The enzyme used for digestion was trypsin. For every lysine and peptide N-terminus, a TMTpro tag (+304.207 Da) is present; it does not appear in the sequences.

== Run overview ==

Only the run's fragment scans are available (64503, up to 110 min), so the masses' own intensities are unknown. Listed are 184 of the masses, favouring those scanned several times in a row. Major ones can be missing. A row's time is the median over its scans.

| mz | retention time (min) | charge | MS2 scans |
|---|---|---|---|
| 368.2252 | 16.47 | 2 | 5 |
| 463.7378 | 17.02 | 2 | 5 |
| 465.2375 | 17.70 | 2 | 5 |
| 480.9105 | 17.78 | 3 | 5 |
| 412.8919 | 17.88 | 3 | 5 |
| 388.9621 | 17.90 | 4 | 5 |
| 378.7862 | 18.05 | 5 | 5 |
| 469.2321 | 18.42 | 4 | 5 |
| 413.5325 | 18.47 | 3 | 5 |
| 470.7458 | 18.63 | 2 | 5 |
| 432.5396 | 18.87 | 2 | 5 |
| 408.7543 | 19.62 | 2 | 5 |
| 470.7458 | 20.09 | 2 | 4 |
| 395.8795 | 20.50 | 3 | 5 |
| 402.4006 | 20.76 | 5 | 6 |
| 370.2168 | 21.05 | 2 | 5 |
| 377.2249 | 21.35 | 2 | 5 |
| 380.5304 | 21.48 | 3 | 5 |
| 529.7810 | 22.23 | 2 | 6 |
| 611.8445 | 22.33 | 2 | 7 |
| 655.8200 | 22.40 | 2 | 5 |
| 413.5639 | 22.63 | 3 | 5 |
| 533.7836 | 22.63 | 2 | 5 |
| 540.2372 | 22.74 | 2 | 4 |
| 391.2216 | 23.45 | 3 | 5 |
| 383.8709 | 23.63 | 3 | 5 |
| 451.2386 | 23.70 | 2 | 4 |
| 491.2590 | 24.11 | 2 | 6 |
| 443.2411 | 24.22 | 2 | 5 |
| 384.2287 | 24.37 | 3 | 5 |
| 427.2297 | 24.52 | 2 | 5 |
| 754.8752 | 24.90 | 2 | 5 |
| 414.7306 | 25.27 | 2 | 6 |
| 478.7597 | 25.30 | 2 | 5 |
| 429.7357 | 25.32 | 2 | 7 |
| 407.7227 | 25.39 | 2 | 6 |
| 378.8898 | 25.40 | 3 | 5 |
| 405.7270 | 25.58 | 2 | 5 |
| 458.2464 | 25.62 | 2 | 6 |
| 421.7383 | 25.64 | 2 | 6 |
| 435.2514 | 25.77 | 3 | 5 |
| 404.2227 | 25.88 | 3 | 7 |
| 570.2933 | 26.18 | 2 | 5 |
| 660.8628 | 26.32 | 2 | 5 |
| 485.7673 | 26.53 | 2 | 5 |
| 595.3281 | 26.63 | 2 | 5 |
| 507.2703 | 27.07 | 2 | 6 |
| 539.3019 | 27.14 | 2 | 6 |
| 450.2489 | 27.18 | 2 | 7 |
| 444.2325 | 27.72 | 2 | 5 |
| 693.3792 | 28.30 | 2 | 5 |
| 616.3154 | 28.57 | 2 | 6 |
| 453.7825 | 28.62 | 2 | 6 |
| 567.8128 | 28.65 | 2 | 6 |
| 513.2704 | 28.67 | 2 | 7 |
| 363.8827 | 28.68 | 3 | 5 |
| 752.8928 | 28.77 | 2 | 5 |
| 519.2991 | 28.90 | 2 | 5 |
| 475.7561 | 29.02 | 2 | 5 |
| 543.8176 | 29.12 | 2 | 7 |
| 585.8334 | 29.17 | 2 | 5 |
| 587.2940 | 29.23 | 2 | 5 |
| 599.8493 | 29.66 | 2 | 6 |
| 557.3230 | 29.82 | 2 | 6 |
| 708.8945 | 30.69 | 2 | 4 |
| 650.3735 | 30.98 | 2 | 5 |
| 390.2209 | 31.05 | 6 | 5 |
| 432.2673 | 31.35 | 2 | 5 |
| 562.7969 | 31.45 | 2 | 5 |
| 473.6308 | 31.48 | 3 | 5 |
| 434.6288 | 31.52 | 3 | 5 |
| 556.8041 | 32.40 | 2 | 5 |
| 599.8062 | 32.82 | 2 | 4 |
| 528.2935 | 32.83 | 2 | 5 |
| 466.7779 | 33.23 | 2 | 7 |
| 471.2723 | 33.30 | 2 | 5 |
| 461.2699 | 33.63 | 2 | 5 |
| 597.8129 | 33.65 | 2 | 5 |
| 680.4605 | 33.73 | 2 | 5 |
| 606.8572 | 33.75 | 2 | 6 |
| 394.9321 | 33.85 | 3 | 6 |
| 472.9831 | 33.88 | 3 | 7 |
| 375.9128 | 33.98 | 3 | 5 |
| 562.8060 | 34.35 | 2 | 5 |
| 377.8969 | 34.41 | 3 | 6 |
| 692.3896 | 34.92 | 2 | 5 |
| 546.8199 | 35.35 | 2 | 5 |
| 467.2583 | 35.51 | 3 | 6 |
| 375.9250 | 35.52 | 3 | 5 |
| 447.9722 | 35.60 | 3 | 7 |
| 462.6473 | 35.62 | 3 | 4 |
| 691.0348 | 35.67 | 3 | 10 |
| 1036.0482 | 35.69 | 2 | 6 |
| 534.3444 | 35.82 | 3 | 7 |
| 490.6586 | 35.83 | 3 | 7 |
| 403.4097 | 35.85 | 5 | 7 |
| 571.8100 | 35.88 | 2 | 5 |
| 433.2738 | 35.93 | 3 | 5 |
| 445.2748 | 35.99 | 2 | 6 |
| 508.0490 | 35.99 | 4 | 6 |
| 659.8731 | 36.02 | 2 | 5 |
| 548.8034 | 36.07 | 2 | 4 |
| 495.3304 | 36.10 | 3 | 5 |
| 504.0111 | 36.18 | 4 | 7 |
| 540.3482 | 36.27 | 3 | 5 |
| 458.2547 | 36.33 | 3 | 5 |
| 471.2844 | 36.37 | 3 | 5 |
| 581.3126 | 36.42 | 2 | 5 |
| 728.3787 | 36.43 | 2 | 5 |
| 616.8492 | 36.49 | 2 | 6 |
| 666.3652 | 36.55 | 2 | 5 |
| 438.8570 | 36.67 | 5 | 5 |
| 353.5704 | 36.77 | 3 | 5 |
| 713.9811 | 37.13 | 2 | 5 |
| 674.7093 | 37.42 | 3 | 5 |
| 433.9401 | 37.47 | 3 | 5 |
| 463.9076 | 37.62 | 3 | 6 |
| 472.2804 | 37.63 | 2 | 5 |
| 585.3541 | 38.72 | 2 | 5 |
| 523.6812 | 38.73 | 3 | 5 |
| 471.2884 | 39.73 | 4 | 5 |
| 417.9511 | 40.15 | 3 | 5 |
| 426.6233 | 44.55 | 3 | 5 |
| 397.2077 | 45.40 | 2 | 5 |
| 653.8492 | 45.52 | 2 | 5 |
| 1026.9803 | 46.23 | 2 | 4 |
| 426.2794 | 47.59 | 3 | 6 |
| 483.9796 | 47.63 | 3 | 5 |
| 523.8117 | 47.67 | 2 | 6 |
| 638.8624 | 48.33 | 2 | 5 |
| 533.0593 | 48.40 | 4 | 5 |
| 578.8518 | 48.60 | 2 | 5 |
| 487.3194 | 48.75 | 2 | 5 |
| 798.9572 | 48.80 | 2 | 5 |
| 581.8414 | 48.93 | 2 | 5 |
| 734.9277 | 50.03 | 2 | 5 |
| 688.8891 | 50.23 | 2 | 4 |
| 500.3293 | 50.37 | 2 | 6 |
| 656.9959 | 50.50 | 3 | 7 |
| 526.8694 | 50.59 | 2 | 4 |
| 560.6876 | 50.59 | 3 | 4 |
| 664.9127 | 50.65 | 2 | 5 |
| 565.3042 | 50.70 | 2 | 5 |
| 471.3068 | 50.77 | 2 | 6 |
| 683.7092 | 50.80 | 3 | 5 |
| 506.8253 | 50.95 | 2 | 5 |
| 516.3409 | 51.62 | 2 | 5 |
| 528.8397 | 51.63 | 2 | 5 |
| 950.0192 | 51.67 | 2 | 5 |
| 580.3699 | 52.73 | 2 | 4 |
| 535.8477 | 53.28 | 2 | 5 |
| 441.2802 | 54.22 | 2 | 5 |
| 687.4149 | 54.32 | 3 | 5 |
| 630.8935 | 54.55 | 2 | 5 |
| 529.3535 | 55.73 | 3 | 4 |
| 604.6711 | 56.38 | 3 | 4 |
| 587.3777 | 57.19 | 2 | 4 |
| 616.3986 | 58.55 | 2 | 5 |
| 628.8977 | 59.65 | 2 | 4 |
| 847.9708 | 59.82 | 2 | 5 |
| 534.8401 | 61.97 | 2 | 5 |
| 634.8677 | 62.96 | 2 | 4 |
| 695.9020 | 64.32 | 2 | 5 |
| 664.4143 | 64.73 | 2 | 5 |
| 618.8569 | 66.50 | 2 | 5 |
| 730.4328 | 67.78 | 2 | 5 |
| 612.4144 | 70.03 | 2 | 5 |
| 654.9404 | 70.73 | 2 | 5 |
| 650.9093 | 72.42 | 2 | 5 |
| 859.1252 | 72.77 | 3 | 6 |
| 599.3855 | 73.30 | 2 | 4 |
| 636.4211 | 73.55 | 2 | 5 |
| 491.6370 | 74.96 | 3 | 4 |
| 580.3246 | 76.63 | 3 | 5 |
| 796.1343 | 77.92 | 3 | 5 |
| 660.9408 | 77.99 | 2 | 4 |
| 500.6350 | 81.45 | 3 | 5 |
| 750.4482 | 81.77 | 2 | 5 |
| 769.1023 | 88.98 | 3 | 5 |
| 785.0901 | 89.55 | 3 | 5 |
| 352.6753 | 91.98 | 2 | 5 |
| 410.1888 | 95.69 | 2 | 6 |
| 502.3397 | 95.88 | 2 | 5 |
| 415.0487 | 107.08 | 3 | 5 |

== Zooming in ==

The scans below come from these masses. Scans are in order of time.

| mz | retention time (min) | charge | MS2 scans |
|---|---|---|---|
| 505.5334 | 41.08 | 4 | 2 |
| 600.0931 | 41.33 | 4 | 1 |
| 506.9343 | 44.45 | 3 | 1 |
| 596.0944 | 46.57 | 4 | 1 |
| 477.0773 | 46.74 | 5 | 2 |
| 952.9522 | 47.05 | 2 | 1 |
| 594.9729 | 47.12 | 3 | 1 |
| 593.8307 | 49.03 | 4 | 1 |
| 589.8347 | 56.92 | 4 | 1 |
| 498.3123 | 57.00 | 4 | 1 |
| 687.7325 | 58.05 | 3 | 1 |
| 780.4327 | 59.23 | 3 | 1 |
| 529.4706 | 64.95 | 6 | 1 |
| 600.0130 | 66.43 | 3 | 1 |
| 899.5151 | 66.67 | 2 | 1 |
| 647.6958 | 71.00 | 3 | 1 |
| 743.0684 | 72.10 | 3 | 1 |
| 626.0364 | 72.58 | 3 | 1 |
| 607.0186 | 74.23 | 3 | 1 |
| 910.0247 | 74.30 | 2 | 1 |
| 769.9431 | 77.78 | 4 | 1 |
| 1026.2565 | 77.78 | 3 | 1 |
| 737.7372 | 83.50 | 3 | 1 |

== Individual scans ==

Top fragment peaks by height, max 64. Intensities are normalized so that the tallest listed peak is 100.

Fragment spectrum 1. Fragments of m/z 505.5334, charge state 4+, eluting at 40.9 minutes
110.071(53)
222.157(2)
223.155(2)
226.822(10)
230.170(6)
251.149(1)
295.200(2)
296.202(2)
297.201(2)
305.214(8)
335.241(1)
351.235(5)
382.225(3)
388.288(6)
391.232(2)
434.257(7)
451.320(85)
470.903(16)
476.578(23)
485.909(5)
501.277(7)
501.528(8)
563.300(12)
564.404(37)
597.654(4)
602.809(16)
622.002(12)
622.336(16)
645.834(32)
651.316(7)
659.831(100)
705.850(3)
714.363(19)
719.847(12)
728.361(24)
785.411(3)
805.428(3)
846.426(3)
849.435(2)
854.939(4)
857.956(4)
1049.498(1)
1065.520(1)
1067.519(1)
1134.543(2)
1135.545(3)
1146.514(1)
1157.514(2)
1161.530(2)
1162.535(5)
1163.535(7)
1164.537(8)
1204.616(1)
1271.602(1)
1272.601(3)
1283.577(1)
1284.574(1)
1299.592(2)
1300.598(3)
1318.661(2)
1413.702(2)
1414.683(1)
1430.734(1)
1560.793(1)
Annotated peaks:
451.32 y1
564.40 y2
351.24 y3^2
434.26 b1
563.30 b2
805.43 b4
1204.62 b7
602.81 b7^2
1318.66 b8
659.83 b8^2
728.36 b9^2
485.91 b9^3
651.32 b8-17^2
719.85 b9-17^2
501.28 p-17^4
223.16 int(HL-28)
251.15 int(HL)
110.07 immonium H
305.21 intact tag
501.53 p-17^4 iso1
Match: EELERENNHLK (confident, 99%)

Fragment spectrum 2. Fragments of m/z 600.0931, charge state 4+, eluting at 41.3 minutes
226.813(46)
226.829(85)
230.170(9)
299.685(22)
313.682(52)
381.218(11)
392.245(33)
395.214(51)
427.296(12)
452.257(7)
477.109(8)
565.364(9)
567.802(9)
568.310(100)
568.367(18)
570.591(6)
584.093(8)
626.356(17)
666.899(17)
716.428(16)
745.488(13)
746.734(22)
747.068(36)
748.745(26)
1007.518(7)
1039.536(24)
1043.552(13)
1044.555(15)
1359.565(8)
Annotated peaks:
392.25 b1
626.36 b3
313.68 b3^2
395.21 b4^2
584.09 p-64^4
Match: SPHYIVM[Oxidation]NDKKH (fairly confident, 90%)

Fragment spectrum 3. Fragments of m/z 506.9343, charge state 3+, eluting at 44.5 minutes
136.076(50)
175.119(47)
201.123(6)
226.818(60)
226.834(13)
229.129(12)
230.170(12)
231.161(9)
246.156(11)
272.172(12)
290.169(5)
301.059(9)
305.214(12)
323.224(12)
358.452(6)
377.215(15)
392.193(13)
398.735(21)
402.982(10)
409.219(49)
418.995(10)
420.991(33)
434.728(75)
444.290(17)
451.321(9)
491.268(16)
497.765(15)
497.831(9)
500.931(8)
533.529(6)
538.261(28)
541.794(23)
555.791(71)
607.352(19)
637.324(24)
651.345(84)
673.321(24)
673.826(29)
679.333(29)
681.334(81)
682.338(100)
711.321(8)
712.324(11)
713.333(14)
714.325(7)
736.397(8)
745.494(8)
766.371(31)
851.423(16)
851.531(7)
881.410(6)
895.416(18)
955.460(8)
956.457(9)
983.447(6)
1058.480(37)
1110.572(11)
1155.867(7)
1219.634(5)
Annotated peaks:
175.12 y1
246.16 y2
409.22 y3
538.26 y4
651.35 y5
766.37 y6
895.42 y7
1058.48 y8
231.16 b1^2
377.22 b3^2
434.73 b4^2
491.27 b5^2
1110.57 b6
555.79 b6^2
637.32 b7^2
229.13 y2-17
392.19 y3-17
607.35 b2-17
736.40 b3-17
851.42 b4-17
500.93 p-18^3
136.08 immonium Y
305.21 intact tag
Match: RYEDLEYAR (confident, 99%)

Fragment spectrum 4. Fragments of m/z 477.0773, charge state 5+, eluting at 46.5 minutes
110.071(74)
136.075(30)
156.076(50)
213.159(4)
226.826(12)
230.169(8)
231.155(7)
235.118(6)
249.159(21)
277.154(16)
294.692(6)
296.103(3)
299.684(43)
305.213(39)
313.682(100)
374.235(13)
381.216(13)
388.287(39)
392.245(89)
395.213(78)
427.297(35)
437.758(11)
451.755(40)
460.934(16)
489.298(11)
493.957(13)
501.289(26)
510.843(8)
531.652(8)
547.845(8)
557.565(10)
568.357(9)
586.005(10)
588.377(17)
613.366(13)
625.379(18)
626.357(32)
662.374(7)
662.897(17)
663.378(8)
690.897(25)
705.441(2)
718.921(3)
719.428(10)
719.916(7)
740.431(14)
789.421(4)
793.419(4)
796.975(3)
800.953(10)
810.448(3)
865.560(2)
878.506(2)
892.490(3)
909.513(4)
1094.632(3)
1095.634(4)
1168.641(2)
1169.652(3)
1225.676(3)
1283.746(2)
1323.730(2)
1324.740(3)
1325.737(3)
Relative to scan 2, this peptide measures about 15.99 Da lighter. Shared peaks include that scan's b1, b3, b3^2 and b4^2.
Annotated peaks:
156.08 y1
588.38 y2
294.69 y2^2
510.84 y3^2
568.36 y4^2
625.38 y5^2
690.90 y6^2
460.93 y6^3
740.43 y7^2
493.96 y7^3
796.98 y8^2
531.65 y8^3
878.51 y9^2
586.01 y9^3
392.25 b1
489.30 b2
626.36 b3
313.68 b3^2
789.42 b4
395.21 b4^2
451.76 b5^2
501.29 b6^2
213.16 int(IV)
235.12 int(PH)
249.16 int(YI-28)
277.15 int(YI)
662.37 int(NDK)
793.42 int(MNDK)
110.07 immonium H
136.08 immonium Y
305.21 intact tag
Match: SPHYIVMNDKKH (confident, 99%)

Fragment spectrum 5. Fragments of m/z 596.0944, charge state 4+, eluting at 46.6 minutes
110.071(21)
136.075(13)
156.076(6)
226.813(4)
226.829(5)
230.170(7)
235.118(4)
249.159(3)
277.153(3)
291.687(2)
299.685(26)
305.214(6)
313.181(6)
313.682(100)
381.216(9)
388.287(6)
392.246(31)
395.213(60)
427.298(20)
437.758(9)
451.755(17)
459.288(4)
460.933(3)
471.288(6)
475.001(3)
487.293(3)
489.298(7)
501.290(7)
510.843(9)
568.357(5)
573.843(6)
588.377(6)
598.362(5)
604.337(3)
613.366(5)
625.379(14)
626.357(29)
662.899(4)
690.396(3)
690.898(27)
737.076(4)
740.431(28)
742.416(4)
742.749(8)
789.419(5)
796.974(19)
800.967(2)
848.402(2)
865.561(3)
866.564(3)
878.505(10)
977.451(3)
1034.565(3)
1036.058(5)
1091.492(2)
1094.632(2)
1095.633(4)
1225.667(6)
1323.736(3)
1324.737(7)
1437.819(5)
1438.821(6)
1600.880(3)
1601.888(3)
The same neutral mass as scan 4, at another charge and at about the same time. Recurring here: that scan's y3^2, y4^2, y5^2, y6^2, y6^3, y7^2, y8^2 and y9^2.
Annotated peaks:
156.08 y1
588.38 y2
510.84 y3^2
568.36 y4^2
625.38 y5^2
690.90 y6^2
460.93 y6^3
740.43 y7^2
796.97 y8^2
878.51 y9^2
392.25 b1
489.30 b2
626.36 b3
313.68 b3^2
789.42 b4
395.21 b4^2
451.76 b5^2
501.29 b6^2
471.29 b2-18
598.36 a3
235.12 int(PH)
249.16 int(YI-28)
277.15 int(YI)
110.07 immonium H
136.08 immonium Y
305.21 intact tag
Match: SPHYIVMNDKKH (confident, 99%)

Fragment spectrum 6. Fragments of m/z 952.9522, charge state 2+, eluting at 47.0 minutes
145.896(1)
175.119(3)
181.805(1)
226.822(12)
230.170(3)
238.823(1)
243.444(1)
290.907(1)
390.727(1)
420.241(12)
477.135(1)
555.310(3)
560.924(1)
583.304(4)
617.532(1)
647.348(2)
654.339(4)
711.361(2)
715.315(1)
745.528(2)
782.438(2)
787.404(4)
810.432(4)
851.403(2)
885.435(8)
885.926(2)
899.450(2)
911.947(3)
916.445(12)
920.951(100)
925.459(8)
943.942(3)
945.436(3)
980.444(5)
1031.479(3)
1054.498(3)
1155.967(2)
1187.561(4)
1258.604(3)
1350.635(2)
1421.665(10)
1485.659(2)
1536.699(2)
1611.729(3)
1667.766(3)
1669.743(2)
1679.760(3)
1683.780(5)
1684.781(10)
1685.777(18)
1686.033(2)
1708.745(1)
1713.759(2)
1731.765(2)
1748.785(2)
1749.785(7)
Annotated peaks:
175.12 y1
647.35 y6
851.40 y8
980.44 y9
1485.66 y14
420.24 b1
583.30 b2
654.34 b3
711.36 b4
810.43 b5
925.46 b6
1054.50 b7
787.40 y8-64
916.45 y9-64
1031.48 y10-64
1187.56 y12-64
1258.60 y13-64
1421.67 y14-64
1611.73 b13-18
1713.76 b14-17
555.31 a2
782.44 a5
920.95 p-64^2
943.94 p-18^2
Match: DYAGVDEGM[Oxidation]NGLSTR (confident, 99%)

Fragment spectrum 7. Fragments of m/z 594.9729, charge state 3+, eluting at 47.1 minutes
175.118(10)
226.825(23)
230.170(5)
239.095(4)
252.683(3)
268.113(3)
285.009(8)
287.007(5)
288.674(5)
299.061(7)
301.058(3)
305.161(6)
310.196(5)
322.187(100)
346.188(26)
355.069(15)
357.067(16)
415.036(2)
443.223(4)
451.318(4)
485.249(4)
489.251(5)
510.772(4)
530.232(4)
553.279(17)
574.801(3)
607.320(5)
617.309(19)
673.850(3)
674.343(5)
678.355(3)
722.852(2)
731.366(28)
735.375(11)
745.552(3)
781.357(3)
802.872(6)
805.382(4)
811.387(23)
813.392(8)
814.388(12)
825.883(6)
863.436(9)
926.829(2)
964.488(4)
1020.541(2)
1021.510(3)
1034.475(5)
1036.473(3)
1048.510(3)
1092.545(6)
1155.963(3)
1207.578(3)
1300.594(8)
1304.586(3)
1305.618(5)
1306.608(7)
Annotated peaks:
175.12 y1
322.19 y2
607.32 y5
678.36 y6
735.38 y7
863.44 y9
964.49 y10
1021.51 y11
1092.55 y12
1207.58 y13
288.67 b2^2
346.19 b3^2
489.25 b7^2
553.28 b9^2
617.31 b11^2
673.85 b12^2
731.37 b13^2
305.16 y2-17
1304.59 y14-18
674.34 b3-17
722.85 b13-17^2
Match: RDDAGTGAGAGLDFR (confident, 99%)

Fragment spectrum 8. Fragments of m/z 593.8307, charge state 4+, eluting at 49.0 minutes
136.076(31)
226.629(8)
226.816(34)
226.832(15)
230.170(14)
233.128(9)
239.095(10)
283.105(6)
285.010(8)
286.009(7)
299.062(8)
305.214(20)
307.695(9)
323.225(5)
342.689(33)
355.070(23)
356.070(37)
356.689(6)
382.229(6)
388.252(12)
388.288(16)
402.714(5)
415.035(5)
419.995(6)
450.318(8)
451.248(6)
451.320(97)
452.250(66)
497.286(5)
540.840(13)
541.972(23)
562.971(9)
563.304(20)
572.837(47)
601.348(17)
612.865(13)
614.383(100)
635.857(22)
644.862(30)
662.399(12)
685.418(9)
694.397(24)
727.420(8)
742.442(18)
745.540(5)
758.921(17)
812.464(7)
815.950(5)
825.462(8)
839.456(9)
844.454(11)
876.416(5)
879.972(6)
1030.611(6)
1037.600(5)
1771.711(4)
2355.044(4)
Annotated peaks:
451.32 y1
614.38 y2
307.70 y2^2
685.42 y3
742.44 y4
452.25 b1
572.84 b4^2
601.35 b5^2
644.86 b6^2
694.40 b7^2
758.92 b8^2
815.95 b9^2
844.45 b10^2
879.97 b11^2
839.46 y5-17
635.86 b6-18^2
136.08 immonium Y
305.21 intact tag
Match: M[Oxidation]PYKGSVENGAYK (confident, 99%)

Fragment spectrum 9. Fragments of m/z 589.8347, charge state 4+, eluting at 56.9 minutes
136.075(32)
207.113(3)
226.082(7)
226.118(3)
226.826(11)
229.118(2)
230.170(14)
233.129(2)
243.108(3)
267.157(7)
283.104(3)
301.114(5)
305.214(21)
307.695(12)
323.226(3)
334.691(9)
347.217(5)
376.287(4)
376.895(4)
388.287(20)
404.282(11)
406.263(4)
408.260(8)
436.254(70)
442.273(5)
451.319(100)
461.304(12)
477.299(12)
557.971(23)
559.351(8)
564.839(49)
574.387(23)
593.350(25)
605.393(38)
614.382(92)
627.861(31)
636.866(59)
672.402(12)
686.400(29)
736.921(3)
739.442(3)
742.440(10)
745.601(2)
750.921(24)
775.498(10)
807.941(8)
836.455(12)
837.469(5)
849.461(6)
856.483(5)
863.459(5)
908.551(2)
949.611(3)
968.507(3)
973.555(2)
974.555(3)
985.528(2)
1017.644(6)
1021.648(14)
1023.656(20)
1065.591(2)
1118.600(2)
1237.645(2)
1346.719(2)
Relative to scan 8, the neutral mass is about 15.98 Da lighter. The peaks in common include that scan's y1, y2, y2^2 and y4. Moved by the same mass, divided by the ion's charge: that scan's b1 to 436.25, b4^2 to 564.84, b5^2 to 593.35, b6^2 to 636.87, b7^2 to 686.40.
Annotated peaks:
451.32 y1
614.38 y2
307.70 y2^2
742.44 y4
856.48 y5
985.53 y6
436.25 b1
564.84 b4^2
593.35 b5^2
636.87 b6^2
686.40 b7^2
750.92 b8^2
807.94 b9^2
836.46 b10^2
968.51 y6-17
627.86 b6-18^2
863.46 b11-17^2
408.26 a1
229.12 int(VE)
243.11 int(NGA)
283.10 int(ENG-18)
301.11 int(ENG)
136.08 immonium Y
305.21 intact tag
Match: MPYKGSVENGAYK (confident, 99%)

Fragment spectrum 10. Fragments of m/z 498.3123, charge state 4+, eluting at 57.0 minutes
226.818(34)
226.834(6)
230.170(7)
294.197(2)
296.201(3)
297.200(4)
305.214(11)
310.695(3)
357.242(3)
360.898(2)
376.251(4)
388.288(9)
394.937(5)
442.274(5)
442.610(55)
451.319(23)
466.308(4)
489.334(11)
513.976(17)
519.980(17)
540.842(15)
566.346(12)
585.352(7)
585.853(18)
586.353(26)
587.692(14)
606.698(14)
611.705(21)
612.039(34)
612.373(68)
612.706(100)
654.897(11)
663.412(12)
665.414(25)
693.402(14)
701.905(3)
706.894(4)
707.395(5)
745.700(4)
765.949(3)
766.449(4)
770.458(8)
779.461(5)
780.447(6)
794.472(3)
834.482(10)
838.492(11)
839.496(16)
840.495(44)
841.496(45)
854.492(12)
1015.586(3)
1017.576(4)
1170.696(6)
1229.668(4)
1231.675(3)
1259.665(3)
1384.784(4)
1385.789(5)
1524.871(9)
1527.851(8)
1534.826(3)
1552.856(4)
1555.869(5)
Annotated peaks:
451.32 y1
566.35 y2
780.45 y4
663.41 b6^2
442.61 b6^3
770.46 b8^2
513.98 b8^3
540.84 b4-17^2
654.90 b6-17^2
305.21 intact tag
Match: RGFKLDVDK (leaning, 75%)

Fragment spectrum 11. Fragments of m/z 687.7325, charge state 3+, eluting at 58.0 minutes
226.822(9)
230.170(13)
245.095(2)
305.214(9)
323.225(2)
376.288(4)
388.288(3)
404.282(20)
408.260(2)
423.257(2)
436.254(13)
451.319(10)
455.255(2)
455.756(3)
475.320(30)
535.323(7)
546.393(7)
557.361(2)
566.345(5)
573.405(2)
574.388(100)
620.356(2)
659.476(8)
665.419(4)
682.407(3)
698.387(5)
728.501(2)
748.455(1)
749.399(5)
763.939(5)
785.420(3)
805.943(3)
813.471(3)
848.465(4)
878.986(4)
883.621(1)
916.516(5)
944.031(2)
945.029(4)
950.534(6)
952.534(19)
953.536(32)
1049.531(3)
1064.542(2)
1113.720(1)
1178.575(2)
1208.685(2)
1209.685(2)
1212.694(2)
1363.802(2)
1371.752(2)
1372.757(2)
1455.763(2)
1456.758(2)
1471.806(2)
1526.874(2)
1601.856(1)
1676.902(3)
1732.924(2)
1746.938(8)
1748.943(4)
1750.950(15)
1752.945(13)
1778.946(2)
Annotated peaks:
451.32 y1
883.62 y2
1113.72 y4
557.36 y4^2
1363.80 y6
682.41 y6^2
1526.87 y7
763.94 y7^2
813.47 y8^2
436.25 b1
535.32 b2
698.39 b3
785.42 b4
1049.53 b6
1178.58 b7
805.94 b8^2
408.26 a1
305.21 intact tag
Match: MVYSYTEKK (confident, 99%)
Probably co-isolated: LSDEVTDSPM[Oxidation]VDK/3 at m/z 687.36, with y2 566.35, b3 620.36, y3 665.42, b4 749.40, b5 848.47, b7 1064.54

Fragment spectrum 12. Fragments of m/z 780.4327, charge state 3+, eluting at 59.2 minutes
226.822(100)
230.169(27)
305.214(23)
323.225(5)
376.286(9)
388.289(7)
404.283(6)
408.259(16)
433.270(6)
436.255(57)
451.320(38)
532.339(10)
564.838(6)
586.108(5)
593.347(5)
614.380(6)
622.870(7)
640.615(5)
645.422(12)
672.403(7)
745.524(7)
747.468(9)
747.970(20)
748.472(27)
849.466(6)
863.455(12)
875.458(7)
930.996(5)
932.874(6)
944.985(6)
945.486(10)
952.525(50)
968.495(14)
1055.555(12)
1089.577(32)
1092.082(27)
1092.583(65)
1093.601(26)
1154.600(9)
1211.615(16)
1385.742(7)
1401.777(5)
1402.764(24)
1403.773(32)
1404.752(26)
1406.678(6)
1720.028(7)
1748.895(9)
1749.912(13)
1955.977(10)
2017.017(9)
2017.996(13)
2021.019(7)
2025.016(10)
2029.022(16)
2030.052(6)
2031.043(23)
Compared with scan 9, the neutral mass is about 17.03 Da lighter. Shared peaks include that scan's b1, b4^2, b5^2, y1 and y2. Shifted by that mass: scan 9's y6 to 968.50.
Annotated peaks:
451.32 y1
614.38 y2
968.50 y6
1154.60 y8
1211.62 y9
952.53 y12^2
436.26 b1
564.84 b4^2
593.35 b5^2
863.46 b11^2
944.99 b12^2
408.26 a1
305.21 intact tag
945.49 b12^2 iso1
Match: MPYKGSVEN[Ammonia-loss]GAYK (tentative, 60%)

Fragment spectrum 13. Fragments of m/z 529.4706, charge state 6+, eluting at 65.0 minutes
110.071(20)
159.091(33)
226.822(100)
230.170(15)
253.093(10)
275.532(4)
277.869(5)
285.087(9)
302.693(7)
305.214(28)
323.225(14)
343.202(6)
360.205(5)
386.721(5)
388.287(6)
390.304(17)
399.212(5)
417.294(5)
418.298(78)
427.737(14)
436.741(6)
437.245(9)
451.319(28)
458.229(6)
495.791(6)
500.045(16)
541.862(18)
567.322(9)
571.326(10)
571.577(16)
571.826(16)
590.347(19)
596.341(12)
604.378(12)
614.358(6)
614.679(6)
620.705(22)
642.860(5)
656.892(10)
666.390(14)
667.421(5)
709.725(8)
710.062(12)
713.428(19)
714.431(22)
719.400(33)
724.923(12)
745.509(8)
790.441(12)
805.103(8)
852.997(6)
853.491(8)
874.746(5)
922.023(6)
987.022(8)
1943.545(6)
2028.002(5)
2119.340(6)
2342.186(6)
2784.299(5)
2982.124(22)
Annotated peaks:
451.32 y1
541.86 y4^2
656.89 y6^2
620.71 y8^3
666.39 y9^3
418.30 b1
604.38 b2
719.40 b3
790.44 b4
390.30 a1
110.07 immonium H
159.09 immonium W
305.21 intact tag
Match: LWDAVTGQHDKDDQAKK (confident, 99%)

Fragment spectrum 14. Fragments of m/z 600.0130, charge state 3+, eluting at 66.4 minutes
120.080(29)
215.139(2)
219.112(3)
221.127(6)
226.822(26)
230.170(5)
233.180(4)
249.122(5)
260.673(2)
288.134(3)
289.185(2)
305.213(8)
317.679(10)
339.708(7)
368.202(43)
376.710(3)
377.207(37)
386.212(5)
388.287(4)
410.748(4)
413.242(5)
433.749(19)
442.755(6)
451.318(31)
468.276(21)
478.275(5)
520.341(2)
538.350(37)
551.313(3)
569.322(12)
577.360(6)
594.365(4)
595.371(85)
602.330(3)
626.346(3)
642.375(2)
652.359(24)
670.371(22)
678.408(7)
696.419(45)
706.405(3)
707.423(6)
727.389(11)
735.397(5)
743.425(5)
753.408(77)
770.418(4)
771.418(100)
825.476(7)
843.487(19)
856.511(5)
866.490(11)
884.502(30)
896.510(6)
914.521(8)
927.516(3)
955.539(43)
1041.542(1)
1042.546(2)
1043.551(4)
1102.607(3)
Annotated peaks:
451.32 y1
538.35 y2
595.37 y3
696.42 y4
843.49 y5
914.52 y6
468.28 b1
569.32 b2
670.37 b3
771.42 b4
884.50 b5
955.54 b6
1102.61 b7
520.34 y2-18
260.67 y2-18^2
577.36 y3-18
289.19 y3-18^2
678.41 y4-18
339.71 y4-18^2
825.48 y5-18
413.24 y5-18^2
896.51 y6-18
551.31 b2-18
652.36 b3-18
753.41 b4-18
866.49 b5-18
642.38 a3
743.43 a4
856.51 a5
215.14 int(TI)
219.11 int(AF)
221.13 int(FT-28)
249.12 int(FT)
120.08 immonium F
305.21 intact tag
Match: YTTTIAFTGSK (confident, 99%)

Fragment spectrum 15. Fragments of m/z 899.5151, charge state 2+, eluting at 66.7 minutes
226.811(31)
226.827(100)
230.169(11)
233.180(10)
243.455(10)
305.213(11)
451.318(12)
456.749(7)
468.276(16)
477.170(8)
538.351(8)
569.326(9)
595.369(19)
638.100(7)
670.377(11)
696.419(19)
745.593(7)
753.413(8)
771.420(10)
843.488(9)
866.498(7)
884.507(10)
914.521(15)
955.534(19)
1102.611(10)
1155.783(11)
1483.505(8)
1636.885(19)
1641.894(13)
Same neutral mass as scan 14, in a different charge state and at about the same time. The peaks in common include that scan's b6, b7, y1, y2, y3, y4, y5 and y6.
Annotated peaks:
451.32 y1
538.35 y2
595.37 y3
696.42 y4
843.49 y5
914.52 y6
468.28 b1
569.33 b2
670.38 b3
771.42 b4
884.51 b5
955.53 b6
1102.61 b7
753.41 b4-18
866.50 b5-18
305.21 intact tag
Match: YTTTIAFTGSK (confident, 99%)

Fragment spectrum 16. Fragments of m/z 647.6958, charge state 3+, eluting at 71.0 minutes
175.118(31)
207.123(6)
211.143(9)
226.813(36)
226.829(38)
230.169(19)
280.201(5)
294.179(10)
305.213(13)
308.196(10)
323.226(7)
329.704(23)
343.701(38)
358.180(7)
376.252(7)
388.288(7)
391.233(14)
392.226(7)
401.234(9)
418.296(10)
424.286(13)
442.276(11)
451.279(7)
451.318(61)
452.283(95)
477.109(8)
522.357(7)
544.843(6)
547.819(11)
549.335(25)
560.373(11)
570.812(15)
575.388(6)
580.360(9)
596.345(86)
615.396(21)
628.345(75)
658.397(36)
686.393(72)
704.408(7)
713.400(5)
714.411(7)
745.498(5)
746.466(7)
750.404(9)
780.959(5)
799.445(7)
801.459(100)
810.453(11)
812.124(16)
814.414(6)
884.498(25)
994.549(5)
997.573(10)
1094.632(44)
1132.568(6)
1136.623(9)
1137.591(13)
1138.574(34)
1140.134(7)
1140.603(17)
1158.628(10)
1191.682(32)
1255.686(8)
Annotated peaks:
175.12 y1
442.28 y4
704.41 y6
801.46 y7
401.23 y7^2
1158.63 y10
1255.69 y11
628.35 y11^2
452.28 b1
549.34 b2
686.39 b3
343.70 b3^2
392.23 b4^2
570.81 b7^2
750.40 b10^2
884.50 y8-64
1094.63 y10-64
1191.68 y11-64
596.35 y11-64^2
424.29 a1
658.40 a3
211.14 int(PL)
308.20 int(PPL)
358.18 int(PLM[Oxidation])
305.21 intact tag
Match: FPHPPLM[Oxidation]PVYPVAR (confident, 99%)

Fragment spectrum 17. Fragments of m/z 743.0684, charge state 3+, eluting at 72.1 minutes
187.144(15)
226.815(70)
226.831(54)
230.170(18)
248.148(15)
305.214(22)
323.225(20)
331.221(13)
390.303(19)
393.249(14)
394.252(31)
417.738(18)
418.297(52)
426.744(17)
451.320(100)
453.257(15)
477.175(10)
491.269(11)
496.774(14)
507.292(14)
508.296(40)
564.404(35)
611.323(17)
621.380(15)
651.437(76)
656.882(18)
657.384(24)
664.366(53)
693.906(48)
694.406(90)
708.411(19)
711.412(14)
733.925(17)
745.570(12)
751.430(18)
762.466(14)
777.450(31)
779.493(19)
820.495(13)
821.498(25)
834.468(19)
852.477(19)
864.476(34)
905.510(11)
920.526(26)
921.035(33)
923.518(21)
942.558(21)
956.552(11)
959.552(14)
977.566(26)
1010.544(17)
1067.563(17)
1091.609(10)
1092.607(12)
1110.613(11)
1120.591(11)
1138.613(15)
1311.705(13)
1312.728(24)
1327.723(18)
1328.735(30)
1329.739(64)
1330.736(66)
Annotated peaks:
451.32 y1
564.40 y2
651.44 y3
779.49 y4
942.56 y5
418.30 b1
694.41 b3
751.43 b4
852.48 b5
923.52 b6
1010.54 b7
1138.61 b8
762.47 y4-17
834.47 b5-18
905.51 b6-18
1120.59 b8-18
390.30 a1
1110.61 a8
305.21 intact tag
Match: LFEGTASQM[Oxidation]YQSLK (confident, 99%)

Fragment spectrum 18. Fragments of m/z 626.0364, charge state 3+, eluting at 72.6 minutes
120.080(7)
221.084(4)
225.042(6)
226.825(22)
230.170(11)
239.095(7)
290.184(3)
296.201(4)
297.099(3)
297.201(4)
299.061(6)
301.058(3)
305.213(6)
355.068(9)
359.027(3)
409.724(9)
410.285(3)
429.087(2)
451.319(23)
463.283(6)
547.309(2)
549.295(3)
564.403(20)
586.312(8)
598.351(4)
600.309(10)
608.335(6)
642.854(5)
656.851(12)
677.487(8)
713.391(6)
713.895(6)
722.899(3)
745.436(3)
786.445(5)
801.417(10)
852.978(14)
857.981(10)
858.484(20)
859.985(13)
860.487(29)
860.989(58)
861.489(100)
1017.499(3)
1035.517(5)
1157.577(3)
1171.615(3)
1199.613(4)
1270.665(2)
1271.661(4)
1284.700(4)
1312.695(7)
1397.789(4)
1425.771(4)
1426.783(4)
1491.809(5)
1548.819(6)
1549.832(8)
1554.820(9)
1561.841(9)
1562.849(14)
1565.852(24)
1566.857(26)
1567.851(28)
Annotated peaks:
451.32 y1
564.40 y2
677.49 y3
547.31 b3
409.72 b5^2
1199.61 b8
600.31 b8^2
1312.70 b9
656.85 b9^2
1425.77 b10
713.39 b10^2
801.42 b5-17
1035.52 b7-17
1171.62 a8
1284.70 a9
1397.79 a10
120.08 immonium F
305.21 intact tag
713.90 b10^2 iso1
1426.78 b10 iso1
Match: GANRDFSFIIK (confident, 99%)

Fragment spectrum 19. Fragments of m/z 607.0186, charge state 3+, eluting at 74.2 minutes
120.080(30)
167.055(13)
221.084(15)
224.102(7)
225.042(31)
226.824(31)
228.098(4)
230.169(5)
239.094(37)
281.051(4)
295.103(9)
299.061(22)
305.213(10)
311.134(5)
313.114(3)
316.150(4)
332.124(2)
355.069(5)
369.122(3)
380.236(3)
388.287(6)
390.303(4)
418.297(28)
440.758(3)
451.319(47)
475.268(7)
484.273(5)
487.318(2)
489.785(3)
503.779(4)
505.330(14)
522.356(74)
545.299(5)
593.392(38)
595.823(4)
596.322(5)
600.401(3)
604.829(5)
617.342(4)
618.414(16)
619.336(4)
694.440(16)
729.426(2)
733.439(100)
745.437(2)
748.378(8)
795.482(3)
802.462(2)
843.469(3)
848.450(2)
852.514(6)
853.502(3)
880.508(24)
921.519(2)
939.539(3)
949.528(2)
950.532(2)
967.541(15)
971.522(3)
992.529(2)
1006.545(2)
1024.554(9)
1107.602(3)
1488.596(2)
Annotated peaks:
451.32 y1
522.36 y2
593.39 y3
694.44 y4
795.48 y5
852.51 y6
939.54 y7
418.30 b1
505.33 b2
618.41 b3
733.44 b4
880.51 b5
967.54 b6
1024.55 b7
487.32 b2-18
600.40 b3-18
949.53 b6-18
1006.55 b7-18
1107.60 b8-18
390.30 a1
316.15 int(SLD)
120.08 immonium F
305.21 intact tag
950.53 b6-18 iso1
Match: ISLDFSGTTAAK (confident, 99%)
Probably co-isolated: AENEVQNALAAVER/3 at m/z 606.66, with y5 545.30, b3 619.34, y7 729.43, b4 748.38, y8 843.47, y9 971.52

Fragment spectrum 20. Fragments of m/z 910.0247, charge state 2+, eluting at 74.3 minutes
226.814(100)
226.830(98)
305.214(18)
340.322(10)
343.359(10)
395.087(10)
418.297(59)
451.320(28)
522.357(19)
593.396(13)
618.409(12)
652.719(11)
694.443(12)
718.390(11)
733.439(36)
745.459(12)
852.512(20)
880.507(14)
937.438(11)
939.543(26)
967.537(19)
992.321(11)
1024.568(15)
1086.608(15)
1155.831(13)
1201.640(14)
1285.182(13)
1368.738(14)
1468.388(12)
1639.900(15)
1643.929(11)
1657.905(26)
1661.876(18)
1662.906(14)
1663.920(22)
Same neutral mass as scan 19, in a different charge state and at about the same time. Shared peaks include that scan's b6, b7, y1, y2, y3, y4, y6 and y7.
Annotated peaks:
451.32 y1
522.36 y2
593.40 y3
694.44 y4
852.51 y6
939.54 y7
1086.61 y8
1201.64 y9
418.30 b1
618.41 b3
733.44 b4
880.51 b5
967.54 b6
1024.57 b7
1368.74 b11
305.21 intact tag
Match: ISLDFSGTTAAK (confident, 99%)

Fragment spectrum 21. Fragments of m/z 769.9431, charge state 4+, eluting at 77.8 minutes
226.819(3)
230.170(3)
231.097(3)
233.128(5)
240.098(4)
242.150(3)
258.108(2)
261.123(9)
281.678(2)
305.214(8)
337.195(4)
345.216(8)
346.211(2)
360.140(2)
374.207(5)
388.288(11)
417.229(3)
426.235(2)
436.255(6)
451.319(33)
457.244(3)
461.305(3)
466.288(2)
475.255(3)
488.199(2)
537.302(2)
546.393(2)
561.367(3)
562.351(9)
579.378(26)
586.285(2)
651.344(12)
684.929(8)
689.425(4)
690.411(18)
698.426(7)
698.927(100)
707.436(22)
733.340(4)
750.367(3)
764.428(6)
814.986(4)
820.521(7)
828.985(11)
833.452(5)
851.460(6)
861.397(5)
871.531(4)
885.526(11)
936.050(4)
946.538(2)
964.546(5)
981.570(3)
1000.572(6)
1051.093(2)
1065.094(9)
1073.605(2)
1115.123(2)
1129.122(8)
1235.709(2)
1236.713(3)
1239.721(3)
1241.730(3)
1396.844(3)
Annotated peaks:
451.32 y1
579.38 y2
707.44 y3
820.52 y4
436.26 b1
537.30 b2
651.34 b3
764.43 b4
851.46 b5
964.55 b6
1396.84 b7
698.93 b7^2
828.99 b9^2
885.53 b10^2
936.05 b11^2
1000.57 b12^2
1065.09 b13^2
1129.12 b14^2
561.37 y2-18
562.35 y2-17
281.68 y2-17^2
689.43 y3-18
690.41 y3-17
833.45 b5-18
946.54 b6-18
231.10 int(TE)
233.13 int(PY-28)
240.10 int(EQ-18)
242.15 int(QI)
258.11 int(EQ)
261.12 int(PY)
360.14 int(TEE)
374.21 int(PYL)
475.26 int(PYLT)
488.20 int(TEEQ)
546.39 int(LK)
733.34 int(PYLTEE)
305.21 intact tag
Match: MTNLSLKPYLTEEQIQQK (tentative, 50%); or MTNLSLKPYITEEQIQQK (tentative, 50%)

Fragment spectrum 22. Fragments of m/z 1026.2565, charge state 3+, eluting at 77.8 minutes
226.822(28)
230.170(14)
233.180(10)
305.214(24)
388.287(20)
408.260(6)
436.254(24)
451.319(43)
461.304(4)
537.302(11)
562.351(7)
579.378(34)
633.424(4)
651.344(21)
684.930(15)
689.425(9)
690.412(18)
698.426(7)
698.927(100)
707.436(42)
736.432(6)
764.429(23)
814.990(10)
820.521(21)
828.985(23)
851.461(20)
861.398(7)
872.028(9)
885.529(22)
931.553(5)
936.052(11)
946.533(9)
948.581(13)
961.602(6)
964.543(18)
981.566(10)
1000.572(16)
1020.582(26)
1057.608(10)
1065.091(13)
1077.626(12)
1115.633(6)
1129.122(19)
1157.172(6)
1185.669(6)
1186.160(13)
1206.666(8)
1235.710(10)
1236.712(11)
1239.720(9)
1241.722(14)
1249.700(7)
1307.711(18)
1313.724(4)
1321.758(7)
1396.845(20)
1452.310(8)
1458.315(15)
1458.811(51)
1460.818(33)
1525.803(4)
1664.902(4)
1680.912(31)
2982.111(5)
Annotated peaks:
451.32 y1
579.38 y2
707.44 y3
820.52 y4
948.58 y5
1077.63 y6
1206.67 y7
1307.71 y8
1680.91 y11
1157.17 y14^2
436.25 b1
537.30 b2
651.34 b3
764.43 b4
851.46 b5
964.54 b6
1396.85 b7
698.93 b7^2
828.99 b9^2
885.53 b10^2
936.05 b11^2
1000.57 b12^2
1065.09 b13^2
1129.12 b14^2
1185.67 b15^2
1249.70 b16^2
1313.72 b17^2
562.35 y2-17
689.43 y3-18
690.41 y3-17
931.55 y5-17
946.53 b6-18
408.26 a1
736.43 a4
1020.58 p-17^3
633.42 int(SLK)
305.21 intact tag
1186.16 b15^2 iso1
Match: MTNLSLKPYLTEEQIQQK (tentative, 50%); or MTNLSLKPYITEEQIQQK (tentative, 50%)

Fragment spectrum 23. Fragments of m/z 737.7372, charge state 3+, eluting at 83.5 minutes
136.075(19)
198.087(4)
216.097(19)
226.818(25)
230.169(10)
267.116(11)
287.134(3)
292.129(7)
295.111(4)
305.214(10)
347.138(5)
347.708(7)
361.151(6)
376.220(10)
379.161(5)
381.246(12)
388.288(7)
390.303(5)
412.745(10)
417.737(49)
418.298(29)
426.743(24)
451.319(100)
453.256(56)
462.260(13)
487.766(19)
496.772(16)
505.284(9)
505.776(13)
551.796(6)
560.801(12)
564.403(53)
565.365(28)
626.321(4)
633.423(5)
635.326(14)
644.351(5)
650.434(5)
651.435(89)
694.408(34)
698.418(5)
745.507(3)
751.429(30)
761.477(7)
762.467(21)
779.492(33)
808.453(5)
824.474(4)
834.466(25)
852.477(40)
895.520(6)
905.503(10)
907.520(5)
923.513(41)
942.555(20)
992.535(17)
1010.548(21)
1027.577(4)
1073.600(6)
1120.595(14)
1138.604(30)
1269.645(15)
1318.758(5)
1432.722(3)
Relative to scan 17, the neutral mass is about 15.99 Da lighter. The peaks in common include scan 17's b6, b7, b8, y1, y2, y3, y4 and y5.
Annotated peaks:
451.32 y1
564.40 y2
651.44 y3
779.49 y4
942.56 y5
1073.60 y6
418.30 b1
565.37 b2
694.41 b3
751.43 b4
852.48 b5
923.51 b6
1010.55 b7
1138.60 b8
1269.65 b9
633.42 y3-18
761.48 y4-18
762.47 y4-17
381.25 y4-18^2
834.47 b5-18
905.50 b6-18
992.54 b7-18
1120.60 b8-18
390.30 a1
895.52 a6
198.09 int(SQ-18)
216.10 int(SQ)
267.12 int(MY-28)
287.13 int(ASQ)
292.13 int(YQ)
295.11 int(MY)
347.14 int(SQM)
361.15 int(YQS-18)
379.16 int(YQS)
136.08 immonium Y
305.21 intact tag
Match: LFEGTASQMYQSLK (confident, 99%)

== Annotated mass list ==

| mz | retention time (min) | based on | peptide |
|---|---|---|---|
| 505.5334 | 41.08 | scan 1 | EELERENNHLK |
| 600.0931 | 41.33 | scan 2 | SPHYIVM[Oxidation]NDKKH |
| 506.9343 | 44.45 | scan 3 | RYEDLEYAR |
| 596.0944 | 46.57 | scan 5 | SPHYIVMNDKKH |
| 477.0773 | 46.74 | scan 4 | SPHYIVMNDKKH |
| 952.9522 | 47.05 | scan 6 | DYAGVDEGM[Oxidation]NGLSTR |
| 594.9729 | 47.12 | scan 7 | RDDAGTGAGAGLDFR |
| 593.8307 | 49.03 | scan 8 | M[Oxidation]PYKGSVENGAYK |
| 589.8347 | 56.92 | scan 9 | MPYKGSVENGAYK |
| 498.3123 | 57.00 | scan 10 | RGFKLDVDK (uncertain) |
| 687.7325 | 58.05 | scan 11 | MVYSYTEKK |
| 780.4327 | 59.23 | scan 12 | MPYKGSVEN[Ammonia-loss]GAYK (uncertain) |
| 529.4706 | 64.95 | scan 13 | LWDAVTGQHDKDDQAKK |
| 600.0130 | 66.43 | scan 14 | YTTTIAFTGSK |
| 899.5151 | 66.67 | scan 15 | YTTTIAFTGSK |
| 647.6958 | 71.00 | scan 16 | FPHPPLM[Oxidation]PVYPVAR |
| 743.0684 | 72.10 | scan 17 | LFEGTASQM[Oxidation]YQSLK |
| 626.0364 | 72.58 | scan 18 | GANRDFSFIIK |
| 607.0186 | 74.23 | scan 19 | ISLDFSGTTAAK |
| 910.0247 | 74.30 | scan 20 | ISLDFSGTTAAK |
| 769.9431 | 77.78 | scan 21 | MTNLSLKPYLTEEQIQQK (I or L uncertain) |
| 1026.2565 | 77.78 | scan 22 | MTNLSLKPYLTEEQIQQK (I or L uncertain) |
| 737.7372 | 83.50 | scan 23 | LFEGTASQMYQSLK |